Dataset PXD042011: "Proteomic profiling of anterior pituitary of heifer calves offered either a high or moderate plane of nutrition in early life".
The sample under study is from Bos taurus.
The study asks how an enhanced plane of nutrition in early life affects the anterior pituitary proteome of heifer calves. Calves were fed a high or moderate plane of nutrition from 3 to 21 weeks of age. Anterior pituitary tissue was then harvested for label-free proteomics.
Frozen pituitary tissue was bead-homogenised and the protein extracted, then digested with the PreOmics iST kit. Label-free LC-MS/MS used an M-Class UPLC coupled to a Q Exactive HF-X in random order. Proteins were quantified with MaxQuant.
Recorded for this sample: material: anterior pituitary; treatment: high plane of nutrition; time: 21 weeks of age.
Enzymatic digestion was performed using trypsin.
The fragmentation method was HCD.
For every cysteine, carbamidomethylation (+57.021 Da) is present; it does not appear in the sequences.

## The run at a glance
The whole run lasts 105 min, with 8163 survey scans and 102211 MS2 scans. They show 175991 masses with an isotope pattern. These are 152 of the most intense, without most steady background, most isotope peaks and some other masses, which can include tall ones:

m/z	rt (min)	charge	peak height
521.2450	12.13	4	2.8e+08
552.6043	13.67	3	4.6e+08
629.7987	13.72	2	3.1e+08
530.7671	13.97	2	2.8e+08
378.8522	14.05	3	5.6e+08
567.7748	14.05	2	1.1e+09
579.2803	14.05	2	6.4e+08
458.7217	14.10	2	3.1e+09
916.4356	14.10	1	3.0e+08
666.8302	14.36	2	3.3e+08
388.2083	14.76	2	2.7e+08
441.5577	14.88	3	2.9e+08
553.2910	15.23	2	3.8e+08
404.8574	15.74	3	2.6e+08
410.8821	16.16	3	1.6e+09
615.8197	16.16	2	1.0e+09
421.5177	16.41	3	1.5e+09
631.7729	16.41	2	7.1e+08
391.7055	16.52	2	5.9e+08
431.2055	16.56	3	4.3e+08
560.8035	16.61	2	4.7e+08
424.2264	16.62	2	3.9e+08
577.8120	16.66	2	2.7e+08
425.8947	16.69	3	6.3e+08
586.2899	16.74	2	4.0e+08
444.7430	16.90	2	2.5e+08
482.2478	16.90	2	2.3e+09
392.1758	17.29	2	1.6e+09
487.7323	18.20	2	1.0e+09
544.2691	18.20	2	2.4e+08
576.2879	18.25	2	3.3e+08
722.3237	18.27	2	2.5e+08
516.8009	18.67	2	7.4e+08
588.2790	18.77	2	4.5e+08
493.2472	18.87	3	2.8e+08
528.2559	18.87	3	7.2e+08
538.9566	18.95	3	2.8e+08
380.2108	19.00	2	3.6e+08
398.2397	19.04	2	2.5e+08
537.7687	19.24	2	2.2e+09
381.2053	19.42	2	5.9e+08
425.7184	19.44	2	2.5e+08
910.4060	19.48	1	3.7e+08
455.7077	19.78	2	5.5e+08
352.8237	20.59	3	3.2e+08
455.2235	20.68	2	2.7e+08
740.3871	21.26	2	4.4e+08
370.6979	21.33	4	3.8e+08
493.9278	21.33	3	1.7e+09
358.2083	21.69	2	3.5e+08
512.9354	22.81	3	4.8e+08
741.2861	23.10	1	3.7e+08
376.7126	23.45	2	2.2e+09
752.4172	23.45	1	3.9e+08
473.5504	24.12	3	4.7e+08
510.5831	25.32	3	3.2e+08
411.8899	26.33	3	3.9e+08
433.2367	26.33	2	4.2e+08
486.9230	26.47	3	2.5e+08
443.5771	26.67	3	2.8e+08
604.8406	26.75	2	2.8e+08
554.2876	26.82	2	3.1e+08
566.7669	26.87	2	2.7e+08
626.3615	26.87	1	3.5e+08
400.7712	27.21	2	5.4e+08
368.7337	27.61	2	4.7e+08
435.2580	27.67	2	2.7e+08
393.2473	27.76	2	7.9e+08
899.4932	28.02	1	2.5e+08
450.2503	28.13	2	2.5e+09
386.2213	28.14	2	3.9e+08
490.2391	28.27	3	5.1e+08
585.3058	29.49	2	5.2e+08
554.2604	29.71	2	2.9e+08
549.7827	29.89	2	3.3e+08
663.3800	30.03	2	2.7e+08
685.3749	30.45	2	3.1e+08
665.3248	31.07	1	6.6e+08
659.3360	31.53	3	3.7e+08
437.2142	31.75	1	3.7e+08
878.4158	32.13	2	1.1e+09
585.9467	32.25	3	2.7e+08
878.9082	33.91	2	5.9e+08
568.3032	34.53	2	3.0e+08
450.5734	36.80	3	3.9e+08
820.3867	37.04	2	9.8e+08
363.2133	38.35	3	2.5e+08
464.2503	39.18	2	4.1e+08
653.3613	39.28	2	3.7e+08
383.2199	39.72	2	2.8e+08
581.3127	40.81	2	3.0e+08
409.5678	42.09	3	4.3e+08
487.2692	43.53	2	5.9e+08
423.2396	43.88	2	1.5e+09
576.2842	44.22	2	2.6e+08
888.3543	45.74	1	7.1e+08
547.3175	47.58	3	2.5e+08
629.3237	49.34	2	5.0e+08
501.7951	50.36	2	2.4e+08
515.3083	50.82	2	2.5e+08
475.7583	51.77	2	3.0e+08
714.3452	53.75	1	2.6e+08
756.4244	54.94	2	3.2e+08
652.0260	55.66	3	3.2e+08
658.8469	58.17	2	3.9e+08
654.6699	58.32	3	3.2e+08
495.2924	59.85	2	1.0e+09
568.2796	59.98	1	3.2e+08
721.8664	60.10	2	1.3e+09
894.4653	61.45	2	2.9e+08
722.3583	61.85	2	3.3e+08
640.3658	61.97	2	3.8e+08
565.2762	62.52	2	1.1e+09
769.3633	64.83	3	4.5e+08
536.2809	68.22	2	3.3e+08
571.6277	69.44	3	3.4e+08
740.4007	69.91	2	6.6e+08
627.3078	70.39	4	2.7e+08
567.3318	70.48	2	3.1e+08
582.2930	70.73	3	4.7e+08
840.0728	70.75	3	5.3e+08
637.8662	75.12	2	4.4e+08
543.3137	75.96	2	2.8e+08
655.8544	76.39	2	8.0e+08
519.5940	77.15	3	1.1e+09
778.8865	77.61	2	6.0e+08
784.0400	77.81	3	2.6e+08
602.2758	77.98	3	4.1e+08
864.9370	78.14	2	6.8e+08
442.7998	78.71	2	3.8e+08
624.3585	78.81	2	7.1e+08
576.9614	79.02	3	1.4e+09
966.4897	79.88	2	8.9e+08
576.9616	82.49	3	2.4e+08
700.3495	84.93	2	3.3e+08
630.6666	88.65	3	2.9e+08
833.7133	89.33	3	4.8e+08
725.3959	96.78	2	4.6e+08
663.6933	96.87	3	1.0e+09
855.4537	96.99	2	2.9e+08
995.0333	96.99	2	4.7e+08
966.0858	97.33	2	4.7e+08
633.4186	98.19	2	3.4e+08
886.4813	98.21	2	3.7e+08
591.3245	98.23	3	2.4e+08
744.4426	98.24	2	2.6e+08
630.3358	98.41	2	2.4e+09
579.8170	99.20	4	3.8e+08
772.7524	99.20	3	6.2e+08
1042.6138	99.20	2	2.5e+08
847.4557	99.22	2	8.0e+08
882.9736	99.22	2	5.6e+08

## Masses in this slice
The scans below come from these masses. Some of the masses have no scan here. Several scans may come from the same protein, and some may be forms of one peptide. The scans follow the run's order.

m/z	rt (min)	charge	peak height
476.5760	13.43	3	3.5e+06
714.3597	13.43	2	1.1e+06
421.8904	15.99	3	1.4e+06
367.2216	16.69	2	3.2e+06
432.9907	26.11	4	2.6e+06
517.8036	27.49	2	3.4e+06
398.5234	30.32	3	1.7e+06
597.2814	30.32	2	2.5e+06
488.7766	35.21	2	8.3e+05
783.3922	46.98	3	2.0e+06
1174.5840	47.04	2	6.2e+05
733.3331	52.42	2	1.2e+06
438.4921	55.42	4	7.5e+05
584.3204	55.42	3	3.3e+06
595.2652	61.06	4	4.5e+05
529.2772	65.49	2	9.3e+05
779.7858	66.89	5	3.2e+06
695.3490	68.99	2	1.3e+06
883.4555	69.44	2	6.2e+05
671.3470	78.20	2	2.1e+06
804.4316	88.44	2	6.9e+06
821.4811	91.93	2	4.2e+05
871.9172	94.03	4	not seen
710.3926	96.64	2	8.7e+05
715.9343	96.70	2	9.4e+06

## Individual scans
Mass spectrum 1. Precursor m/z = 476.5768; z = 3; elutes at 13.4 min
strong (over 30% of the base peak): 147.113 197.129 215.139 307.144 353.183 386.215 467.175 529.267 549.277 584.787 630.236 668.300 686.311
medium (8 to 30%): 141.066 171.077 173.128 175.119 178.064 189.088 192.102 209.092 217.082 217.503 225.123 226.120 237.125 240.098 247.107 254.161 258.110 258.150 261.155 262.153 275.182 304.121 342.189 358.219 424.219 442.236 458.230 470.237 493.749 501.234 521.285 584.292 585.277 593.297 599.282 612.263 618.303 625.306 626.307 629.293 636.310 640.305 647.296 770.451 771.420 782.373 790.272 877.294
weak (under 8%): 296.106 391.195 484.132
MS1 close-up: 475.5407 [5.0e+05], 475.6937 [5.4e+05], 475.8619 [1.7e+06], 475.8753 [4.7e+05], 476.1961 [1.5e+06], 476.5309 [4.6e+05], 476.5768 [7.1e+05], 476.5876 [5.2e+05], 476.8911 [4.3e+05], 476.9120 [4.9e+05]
Interpretation: ELQAAPREEQEK - 90%
From: Synaptotagmin-5 (SYT5, A4IFJ2)
Peak labels:
147.11: y1
215.14: a2
225.12: b2-H2O
353.18: b3-H2O
424.22: b4-H2O
458.23: y7^2
493.75: y8^2
529.27: y9^2
584.29: y10-H2O^2
584.79: y10-NH3^2
593.30: y10^2
640.31: internal PREEQ
Apparently also in the isolation window: RTQYSCYCCK [z=3] - y2 307.14, b3 386.22, y3 467.18, b4 549.28, y4 630.24, b5 636.31, y5 790.27

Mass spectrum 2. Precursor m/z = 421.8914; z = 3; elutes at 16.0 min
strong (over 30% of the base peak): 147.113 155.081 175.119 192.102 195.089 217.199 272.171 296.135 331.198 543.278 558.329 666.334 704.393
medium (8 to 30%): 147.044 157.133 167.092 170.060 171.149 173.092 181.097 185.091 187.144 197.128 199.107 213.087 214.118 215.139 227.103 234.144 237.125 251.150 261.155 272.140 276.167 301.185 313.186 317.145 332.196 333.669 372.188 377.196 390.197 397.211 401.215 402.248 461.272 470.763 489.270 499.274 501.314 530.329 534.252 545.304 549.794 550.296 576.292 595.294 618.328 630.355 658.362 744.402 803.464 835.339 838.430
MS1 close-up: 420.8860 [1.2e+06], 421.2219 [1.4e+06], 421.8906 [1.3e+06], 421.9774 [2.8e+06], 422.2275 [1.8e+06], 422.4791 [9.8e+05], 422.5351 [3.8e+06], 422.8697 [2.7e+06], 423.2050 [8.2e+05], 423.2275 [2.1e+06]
Interpretation: KLSSAAYPDPSK - 90%
From: Tyrosine--tRNA ligase, cytoplasmic (YARS1, Q29465)
Peak labels:
147.11: y1
234.14: y2
272.14: y5^2
313.19: y3-H2O
317.15: internal SSAA
331.20: y3
401.22: b8-NH3^2
530.33: a6
543.28: y5
558.33: b6

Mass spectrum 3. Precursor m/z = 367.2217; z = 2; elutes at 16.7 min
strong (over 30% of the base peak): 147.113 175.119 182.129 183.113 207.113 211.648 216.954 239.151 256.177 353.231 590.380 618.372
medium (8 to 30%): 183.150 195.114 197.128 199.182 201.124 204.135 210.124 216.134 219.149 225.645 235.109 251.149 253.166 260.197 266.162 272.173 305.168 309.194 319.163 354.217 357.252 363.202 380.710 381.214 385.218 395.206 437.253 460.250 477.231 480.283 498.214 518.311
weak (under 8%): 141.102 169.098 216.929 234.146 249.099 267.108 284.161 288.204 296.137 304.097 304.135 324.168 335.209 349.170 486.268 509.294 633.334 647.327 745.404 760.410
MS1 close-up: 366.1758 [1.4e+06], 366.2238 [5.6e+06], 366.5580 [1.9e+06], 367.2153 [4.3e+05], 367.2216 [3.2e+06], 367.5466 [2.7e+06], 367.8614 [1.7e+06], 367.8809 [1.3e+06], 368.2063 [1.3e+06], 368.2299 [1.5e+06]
Interpretation: VRPPPAP - 90%
From: Synaptotagmin-5 (SYT5, A4IFJ2)
Peak labels:
169.10: y2-H2O
225.65: b4^2
239.15: b2-NH3
256.18: b2
284.16: y3
353.23: b3
363.20: y4-H2O
381.21: y4
590.38: a6
618.37: b6

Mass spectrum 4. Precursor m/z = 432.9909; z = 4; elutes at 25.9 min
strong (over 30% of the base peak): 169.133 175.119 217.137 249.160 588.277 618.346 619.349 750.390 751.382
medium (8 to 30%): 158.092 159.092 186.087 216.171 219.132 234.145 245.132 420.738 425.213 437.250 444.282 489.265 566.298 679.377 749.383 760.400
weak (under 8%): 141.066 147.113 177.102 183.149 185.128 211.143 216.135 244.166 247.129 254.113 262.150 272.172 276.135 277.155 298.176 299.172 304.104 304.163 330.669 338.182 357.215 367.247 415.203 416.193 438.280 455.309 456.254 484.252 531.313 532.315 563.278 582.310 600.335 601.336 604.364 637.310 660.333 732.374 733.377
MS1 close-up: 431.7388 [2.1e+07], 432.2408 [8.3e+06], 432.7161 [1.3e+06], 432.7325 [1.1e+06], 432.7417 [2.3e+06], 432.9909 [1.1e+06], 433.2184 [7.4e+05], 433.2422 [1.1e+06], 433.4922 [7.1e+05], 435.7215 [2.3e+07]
Interpretation: RPIAQWHSLRPPDR - 90%
From: Synaptotagmin-5 (SYT5, A4IFJ2)
Peak labels:
158.09: y1-NH3
159.09: immonium W
175.12: y1
367.25: b3
420.74: y7^2
438.28: b4
484.25: y4
489.27: y8^2
582.31: y9^2
Apparently also in the isolation window: IMSSPLSK [z=2] - y1 147.11, y2 234.15, b2 245.13, y4 444.28, y5 531.31, y6 618.35, y7 749.38

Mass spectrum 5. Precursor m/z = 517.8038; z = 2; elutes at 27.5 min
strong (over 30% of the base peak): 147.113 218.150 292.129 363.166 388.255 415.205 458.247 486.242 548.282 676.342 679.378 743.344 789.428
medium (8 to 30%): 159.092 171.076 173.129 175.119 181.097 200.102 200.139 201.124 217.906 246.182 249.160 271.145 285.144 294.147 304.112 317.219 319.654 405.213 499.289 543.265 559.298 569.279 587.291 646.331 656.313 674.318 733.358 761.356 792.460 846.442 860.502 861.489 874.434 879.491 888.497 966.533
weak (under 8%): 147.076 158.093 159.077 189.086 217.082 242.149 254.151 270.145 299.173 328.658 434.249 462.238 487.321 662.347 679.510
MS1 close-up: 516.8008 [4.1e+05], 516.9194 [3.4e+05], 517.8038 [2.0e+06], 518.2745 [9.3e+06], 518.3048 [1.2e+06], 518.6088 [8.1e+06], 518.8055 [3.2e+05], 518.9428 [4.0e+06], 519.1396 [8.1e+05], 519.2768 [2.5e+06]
Interpretation: RLYDQLVK - 95%
From: Nesprin-2 (SYNE2, F1MF78)
Peak labels:
147.11: y1
246.18: y2
487.32: y4
548.28: b4
676.34: b5
789.43: b6
860.50: a7
888.50: b7
Apparently also in the isolation window: RGSNATSSLYQAVAK [z=3] - y2 218.15, y3 317.22, y4 388.26, b4 415.21, b5 486.24, b6 587.29, b7 674.32, y6 679.38, b8 761.36, y7 792.46, b9 874.43, y8 879.49, y9 966.53

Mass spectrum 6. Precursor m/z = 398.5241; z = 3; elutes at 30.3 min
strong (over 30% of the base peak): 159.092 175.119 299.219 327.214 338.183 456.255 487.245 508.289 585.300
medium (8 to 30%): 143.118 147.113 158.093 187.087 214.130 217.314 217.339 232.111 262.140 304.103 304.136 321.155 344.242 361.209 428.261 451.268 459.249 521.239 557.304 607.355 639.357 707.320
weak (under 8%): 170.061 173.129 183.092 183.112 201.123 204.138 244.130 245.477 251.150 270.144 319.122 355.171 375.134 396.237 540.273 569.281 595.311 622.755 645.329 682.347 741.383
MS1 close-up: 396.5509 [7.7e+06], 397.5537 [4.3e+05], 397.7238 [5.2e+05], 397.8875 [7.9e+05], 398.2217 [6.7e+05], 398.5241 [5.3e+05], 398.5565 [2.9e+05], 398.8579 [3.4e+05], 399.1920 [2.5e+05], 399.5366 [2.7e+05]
Interpretation: RGICWCVDK - 99%
From: Insulin-like growth factor-binding protein 5 (IGFBP5, Q05717)
Peak labels:
147.11: y1
159.09: immonium W
214.13: b2
244.13: y2-H2O
262.14: y2
299.22: a3
327.21: b3
361.21: y3
375.13: internal CVD
459.25: a4
487.25: b4
521.24: y4
707.32: y5

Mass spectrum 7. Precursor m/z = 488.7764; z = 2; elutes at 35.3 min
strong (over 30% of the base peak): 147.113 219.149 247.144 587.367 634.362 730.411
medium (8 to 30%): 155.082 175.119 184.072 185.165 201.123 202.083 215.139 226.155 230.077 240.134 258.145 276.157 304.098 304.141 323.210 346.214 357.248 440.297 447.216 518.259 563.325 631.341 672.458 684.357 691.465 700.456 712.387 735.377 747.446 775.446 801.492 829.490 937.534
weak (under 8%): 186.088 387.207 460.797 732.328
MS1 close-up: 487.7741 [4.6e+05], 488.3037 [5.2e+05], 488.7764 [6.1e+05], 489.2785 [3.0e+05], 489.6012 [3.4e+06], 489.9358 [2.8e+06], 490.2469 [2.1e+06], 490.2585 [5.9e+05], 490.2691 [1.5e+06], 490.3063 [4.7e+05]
Interpretation: FVVLAGNEK - 99%
From: DNA fragmentation factor subunit alpha (DFFA, Q0VC37)
Peak labels:
147.11: y1
219.15: a2
247.14: b2
258.15: y2-H2O
276.16: y2
346.21: b3
447.22: y4
518.26: y5
587.37: b6
631.34: y6
730.41: y7
829.49: y8

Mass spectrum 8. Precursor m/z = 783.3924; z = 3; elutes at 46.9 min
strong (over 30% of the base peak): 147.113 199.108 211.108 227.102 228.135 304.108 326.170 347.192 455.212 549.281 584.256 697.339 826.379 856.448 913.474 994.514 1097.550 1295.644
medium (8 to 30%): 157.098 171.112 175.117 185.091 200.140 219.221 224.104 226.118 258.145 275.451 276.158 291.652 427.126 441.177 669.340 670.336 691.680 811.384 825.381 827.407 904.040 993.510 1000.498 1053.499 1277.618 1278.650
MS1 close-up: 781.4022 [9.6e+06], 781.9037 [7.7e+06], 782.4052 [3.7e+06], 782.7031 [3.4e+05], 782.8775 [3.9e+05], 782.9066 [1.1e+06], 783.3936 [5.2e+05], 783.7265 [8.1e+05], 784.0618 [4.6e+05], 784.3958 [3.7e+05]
Interpretation: VQPEVEELEPTPSGPGQQVAEK - 90%
From: Synaptotagmin-5 (SYT5, A4IFJ2)
Peak labels:
147.11: y1
157.10: internal PS-CO
171.11: internal VA
185.09: internal PS
199.11: internal PT
200.14: a2
211.11: b2-NH3
226.12: internal QP
227.10: internal PE
228.14: b2
258.15: y2-H2O
276.16: y2
326.17: internal PEV
347.19: y3
455.21: internal PEVE
549.28: y11^2
584.26: internal PEVEE
697.34: internal PEVEEL
811.38: b7
856.45: y8
913.47: y9
1000.50: y10
1053.50: b9
1097.55: y11
1278.65: y13-NH3
1295.64: y13

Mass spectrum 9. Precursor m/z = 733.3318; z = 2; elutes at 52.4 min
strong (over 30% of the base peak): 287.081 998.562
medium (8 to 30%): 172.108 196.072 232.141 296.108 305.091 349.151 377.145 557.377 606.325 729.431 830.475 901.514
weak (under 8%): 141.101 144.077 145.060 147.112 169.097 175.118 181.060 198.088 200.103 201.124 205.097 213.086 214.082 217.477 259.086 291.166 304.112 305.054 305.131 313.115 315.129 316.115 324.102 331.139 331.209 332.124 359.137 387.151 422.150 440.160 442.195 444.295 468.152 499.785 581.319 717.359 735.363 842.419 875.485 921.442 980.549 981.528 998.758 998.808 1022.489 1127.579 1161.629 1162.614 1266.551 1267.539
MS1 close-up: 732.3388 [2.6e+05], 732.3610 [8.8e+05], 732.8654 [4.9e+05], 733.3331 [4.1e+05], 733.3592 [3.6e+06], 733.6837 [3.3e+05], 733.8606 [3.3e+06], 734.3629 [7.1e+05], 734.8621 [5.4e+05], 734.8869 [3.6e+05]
Interpretation: unknown
A peptide near this m/z would explain some peaks: GSCYPATGDLLVGR [z=2] - b2 145.06, y1 175.12, y2 232.14, b3 305.09, y3 331.21, y4 444.30, b4 468.15, y5 557.38, y8 830.48, y9 901.51, y10 998.56, y11 1161.63

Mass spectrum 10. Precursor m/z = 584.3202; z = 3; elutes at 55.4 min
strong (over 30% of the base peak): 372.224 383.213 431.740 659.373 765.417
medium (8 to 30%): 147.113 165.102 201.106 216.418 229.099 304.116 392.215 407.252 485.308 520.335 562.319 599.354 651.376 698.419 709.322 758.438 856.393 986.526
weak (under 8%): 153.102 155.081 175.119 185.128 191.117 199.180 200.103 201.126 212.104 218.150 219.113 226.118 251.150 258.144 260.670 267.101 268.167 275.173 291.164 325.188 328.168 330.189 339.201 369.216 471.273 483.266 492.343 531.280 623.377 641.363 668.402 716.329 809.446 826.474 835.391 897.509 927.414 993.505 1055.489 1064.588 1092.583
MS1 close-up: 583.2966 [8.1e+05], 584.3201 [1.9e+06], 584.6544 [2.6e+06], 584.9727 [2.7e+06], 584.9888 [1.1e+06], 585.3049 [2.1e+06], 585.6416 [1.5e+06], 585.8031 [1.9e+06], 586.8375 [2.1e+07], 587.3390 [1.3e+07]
Interpretation: RIHLMNPMVPGLTGSK - 99%
From: Tyrosine--tRNA ligase, cytoplasmic (YARS1, Q29465)
Peak labels:
147.11: y1
155.08: internal PG
201.11: internal PM-CO
212.10: internal NP
229.10: internal PM
251.15: internal IH
260.67: b4^2
268.17: internal PGL
291.16: y3
328.17: internal PMV
330.19: y7^2
369.22: internal PGLT
383.21: b6^2
392.22: y4
407.25: b3
431.74: b7^2
492.34: a4
520.34: b4
562.32: y6
623.38: a5
641.36: y7-H2O
651.38: b5
659.37: y7
758.44: y8
765.42: b6
986.53: y10
993.51: b8
1064.59: a9
1092.58: b9

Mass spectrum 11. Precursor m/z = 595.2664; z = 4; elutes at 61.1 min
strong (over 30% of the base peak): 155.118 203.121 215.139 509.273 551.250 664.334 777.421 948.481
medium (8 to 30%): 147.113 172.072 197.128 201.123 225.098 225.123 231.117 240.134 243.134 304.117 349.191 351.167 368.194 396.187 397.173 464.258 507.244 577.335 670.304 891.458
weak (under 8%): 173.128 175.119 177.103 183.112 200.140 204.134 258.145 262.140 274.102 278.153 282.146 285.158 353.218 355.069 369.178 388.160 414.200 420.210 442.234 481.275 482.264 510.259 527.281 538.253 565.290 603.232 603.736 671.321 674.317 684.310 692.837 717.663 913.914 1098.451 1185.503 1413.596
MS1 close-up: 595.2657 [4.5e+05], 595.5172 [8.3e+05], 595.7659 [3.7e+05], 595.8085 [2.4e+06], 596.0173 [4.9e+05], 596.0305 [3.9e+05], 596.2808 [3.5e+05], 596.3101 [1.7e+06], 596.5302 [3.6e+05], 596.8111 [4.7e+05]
Interpretation: CHEHYTTEFLYNLYSSEGK - 90%
From: ATP-dependent 6-phosphofructokinase, liver type (PFKL, A1A4J1)
Peak labels:
147.11: y1
204.13: y2
420.21: y4
507.24: y5
603.23: b9^2
603.74: b9^2 13C
670.30: y6
Apparently also in the isolation window: EIGNIISDAMK [z=2] - b2 243.13, y2 278.15, y3 349.19, b4 414.20, b5 527.28, y5 551.25, y6 664.33, y7 777.42, y8 891.46, y9 948.48

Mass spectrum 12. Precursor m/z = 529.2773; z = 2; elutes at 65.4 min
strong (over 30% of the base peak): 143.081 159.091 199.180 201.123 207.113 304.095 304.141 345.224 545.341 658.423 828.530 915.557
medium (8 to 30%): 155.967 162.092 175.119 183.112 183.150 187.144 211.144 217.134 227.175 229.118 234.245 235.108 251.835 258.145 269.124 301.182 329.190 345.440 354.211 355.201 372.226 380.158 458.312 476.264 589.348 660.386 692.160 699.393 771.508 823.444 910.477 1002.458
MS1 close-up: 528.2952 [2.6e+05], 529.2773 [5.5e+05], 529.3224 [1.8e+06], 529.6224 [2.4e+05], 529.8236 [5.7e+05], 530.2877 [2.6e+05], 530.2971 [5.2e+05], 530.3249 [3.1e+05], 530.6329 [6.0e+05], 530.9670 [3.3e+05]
Interpretation: FSYAIFGPR - 99%
From: Immunoglobulin superfamily member 8 (IGSF8, F1MTR4)
Peak labels:
175.12: y1
207.11: a2
235.11: b2
329.19: y3
380.16: b3-H2O
476.26: y4
589.35: y5
660.39: y6
823.44: y7
910.48: y8

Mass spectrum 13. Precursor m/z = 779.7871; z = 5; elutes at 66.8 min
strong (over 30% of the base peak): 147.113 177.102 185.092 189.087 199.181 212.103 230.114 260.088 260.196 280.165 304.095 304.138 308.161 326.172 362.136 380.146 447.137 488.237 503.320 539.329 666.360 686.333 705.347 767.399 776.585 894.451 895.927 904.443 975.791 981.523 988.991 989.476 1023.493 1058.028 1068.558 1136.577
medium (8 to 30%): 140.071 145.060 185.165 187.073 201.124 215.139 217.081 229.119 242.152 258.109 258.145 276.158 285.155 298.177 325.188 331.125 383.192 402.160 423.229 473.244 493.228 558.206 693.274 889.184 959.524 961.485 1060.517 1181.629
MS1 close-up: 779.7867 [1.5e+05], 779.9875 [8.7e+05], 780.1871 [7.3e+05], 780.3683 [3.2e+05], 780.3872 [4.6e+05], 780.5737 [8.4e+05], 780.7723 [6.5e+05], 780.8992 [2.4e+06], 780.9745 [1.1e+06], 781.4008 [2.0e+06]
Interpretation: unidentified

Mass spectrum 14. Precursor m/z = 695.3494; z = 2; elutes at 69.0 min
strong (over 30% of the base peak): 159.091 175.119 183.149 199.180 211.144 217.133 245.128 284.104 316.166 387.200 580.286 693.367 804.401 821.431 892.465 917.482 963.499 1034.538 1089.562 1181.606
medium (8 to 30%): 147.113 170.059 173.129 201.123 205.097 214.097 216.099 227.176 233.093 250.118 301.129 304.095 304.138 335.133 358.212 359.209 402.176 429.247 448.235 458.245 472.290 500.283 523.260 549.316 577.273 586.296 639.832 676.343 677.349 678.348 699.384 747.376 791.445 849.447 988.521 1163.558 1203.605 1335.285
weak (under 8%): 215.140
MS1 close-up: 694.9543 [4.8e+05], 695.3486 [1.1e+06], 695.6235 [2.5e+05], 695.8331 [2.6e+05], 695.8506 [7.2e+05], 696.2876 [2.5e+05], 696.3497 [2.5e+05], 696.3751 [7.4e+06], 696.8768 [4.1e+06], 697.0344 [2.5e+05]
Interpretation: WNTALGAVESWR - 99%
From: Nesprin-2 (SYNE2, F1MF78)
Peak labels:
159.09: immonium W
175.12: y1
284.10: b2-NH3
301.13: b2
402.18: b3
448.24: y3
577.27: y4
586.30: b5
676.34: y5
747.38: y6
804.40: y7
917.48: y8
988.52: y9
1089.56: y10
1203.61: y11

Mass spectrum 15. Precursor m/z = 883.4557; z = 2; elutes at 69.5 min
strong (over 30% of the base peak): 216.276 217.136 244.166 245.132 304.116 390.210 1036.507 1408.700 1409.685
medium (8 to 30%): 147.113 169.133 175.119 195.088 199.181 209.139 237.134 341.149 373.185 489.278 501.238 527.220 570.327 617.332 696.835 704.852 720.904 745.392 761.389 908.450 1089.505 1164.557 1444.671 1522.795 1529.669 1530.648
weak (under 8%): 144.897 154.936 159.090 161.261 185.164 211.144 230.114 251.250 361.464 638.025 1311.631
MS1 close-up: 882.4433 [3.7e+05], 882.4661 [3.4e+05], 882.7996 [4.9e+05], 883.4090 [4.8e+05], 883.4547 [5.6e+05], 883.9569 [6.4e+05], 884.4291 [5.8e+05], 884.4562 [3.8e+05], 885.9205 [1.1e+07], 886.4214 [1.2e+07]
Interpretation: LMIPFQQYQQVSQR - 99%
From: Nesprin-2 (SYNE2, F1MF78)
Peak labels:
175.12: y1
211.14: internal IP
217.14: a2
245.13: b2
373.19: y3-NH3
390.21: y3
489.28: y4
617.33: y5
704.85: y11^2
745.39: y6
761.39: y12^2
908.45: y7
1036.51: y8
1164.56: y9
1311.63: y10
1408.70: y11

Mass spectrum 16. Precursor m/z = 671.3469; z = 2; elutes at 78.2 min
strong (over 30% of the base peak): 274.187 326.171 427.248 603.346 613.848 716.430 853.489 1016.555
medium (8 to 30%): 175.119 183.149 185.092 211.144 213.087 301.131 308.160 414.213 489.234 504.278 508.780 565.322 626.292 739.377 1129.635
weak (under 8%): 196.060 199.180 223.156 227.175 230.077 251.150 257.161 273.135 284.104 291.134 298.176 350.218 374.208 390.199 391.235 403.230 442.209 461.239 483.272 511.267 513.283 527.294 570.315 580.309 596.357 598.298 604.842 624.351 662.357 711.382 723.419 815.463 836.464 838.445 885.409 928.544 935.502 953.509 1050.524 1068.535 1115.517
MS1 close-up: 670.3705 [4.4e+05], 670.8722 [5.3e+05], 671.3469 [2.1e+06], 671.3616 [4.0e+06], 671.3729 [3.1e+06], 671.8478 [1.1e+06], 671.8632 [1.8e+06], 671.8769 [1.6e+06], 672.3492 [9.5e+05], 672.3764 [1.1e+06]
Interpretation: ILVMAVYDFDR - 90%
From: Synaptotagmin-5 (SYT5, A4IFJ2)
Peak labels:
175.12: y1
199.18: a2
227.18: b2
885.41: y7
1115.52: y9

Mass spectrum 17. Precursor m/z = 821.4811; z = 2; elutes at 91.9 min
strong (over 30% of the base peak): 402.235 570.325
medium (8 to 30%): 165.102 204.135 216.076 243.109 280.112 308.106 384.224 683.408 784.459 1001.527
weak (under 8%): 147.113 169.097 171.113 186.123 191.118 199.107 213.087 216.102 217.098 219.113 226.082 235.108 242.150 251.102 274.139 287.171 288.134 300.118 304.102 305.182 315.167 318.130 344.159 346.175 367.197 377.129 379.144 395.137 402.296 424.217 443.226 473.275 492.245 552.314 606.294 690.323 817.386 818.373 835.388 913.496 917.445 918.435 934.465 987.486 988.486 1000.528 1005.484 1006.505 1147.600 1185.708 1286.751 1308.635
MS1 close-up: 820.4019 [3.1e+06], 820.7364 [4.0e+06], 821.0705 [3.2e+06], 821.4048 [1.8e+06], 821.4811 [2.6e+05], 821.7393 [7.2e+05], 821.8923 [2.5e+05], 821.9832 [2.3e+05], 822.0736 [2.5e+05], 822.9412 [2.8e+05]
Interpretation: NQITGIQSSILQVLK - 90%
From: Nesprin-2 (SYNE2, F1MF78)
Peak labels:
147.11: y1
226.08: b2-NH3
243.11: b2
1185.71: y11
1286.75: y12
Apparently also in the isolation window: YSIQNTQVAFCFSETIPAPTGK [z=3] - y2 204.14, b2 251.10, y3 305.18, y4 402.24, y5 473.28, b4 492.25, y6 570.33, y7 683.41, y8 784.46, b7 835.39, y9 913.50, b8 934.47, y10 1000.53, y11 1147.60

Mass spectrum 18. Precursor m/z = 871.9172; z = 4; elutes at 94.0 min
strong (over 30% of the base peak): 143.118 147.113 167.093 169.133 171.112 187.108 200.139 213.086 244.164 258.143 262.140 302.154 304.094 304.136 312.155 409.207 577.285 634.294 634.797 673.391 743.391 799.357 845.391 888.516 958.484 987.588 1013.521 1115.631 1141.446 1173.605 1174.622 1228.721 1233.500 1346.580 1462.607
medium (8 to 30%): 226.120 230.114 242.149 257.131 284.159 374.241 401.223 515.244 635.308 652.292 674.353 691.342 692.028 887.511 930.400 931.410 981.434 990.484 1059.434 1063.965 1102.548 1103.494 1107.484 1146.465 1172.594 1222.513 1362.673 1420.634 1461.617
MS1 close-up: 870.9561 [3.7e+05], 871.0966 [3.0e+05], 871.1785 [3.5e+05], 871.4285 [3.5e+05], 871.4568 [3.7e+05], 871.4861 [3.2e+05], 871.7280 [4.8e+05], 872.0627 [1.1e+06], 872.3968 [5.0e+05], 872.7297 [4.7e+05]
Interpretation: no reliable match

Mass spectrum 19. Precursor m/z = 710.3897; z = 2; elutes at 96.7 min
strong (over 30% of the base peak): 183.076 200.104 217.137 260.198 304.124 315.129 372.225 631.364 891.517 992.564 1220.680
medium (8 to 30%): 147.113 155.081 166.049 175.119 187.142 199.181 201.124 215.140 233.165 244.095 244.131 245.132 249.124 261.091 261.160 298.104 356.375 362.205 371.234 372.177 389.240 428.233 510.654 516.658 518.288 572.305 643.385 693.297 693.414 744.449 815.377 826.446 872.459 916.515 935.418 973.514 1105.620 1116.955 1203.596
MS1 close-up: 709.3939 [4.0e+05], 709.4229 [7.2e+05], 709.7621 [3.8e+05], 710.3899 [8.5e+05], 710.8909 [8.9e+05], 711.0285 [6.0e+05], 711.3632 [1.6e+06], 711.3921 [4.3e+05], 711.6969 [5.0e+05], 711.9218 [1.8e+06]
Interpretation: AQDLTFLLEELK - 99%
From: Nesprin-2 (SYNE2, F1MF78)
Peak labels:
147.11: y1
183.08: b2-NH3
200.10: b2
215.14: internal LT
233.17: internal FL-CO
244.10: internal QD
249.12: internal TF
260.20: y2
261.16: internal FL
298.10: b3-NH3
315.13: b3
362.21: internal LTF
371.23: y3-H2O
372.18: internal LEE
389.24: y3
518.29: y4
631.36: y5
744.45: y6
891.52: y7
992.56: y8
1220.68: y10

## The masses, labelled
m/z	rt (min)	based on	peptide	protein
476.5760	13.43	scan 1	ELQAAPREEQEK	SYT5
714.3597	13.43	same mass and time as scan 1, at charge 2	ELQAAPREEQEK	SYT5
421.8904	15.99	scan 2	KLSSAAYPDPSK	YARS1
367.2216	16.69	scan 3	VRPPPAP	SYT5
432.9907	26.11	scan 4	RPIAQWHSLRPPDR	SYT5
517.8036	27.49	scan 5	RLYDQLVK	SYNE2
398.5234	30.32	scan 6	RGICWCVDK	IGFBP5
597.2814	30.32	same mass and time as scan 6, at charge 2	RGICWCVDK	IGFBP5
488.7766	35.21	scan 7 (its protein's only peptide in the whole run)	FVVLAGNEK	DFFA (rests on one peptide)
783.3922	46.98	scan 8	VQPEVEELEPTPSGPGQQVAEK	SYT5
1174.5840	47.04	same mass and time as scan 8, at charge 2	VQPEVEELEPTPSGPGQQVAEK	SYT5
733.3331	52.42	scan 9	no label	-
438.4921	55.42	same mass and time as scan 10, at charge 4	RIHLMNPMVPGLTGSK	YARS1
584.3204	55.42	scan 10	RIHLMNPMVPGLTGSK	YARS1
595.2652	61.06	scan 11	CHEHYTTEFLYNLYSSEGK	PFKL
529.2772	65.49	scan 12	FSYAIFGPR	IGSF8
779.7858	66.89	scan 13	no label	-
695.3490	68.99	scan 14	WNTALGAVESWR	SYNE2
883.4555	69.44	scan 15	LMIPFQQYQQVSQR	SYNE2
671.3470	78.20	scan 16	ILVMAVYDFDR	SYT5
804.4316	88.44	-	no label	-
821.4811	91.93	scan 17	NQITGIQSSILQVLK	SYNE2
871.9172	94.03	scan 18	no label	-
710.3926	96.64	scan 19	AQDLTFLLEELK	SYNE2
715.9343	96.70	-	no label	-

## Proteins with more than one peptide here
- Scans 1, 3, 4, 8 and 16: 5 peptides of Synaptotagmin-5 (SYT5, A4IFJ2). These scans cover residues 85-106, 190-200, 228-239 and 366-386 of its 386 residues.
- Scans 2 and 10: 2 peptides of Tyrosine--tRNA ligase, cytoplasmic (YARS1, Q29465). These scans cover residues 207-222 and 335-346 of its 528 residues.
- Scans 5, 14, 15, 17 and 19: 5 peptides of Nesprin-2 (SYNE2, F1MF78). These scans cover residues 2198-2209, 2992-3006, 3766-3779, 4649-4656 and 6673-6684 of its 6920 residues.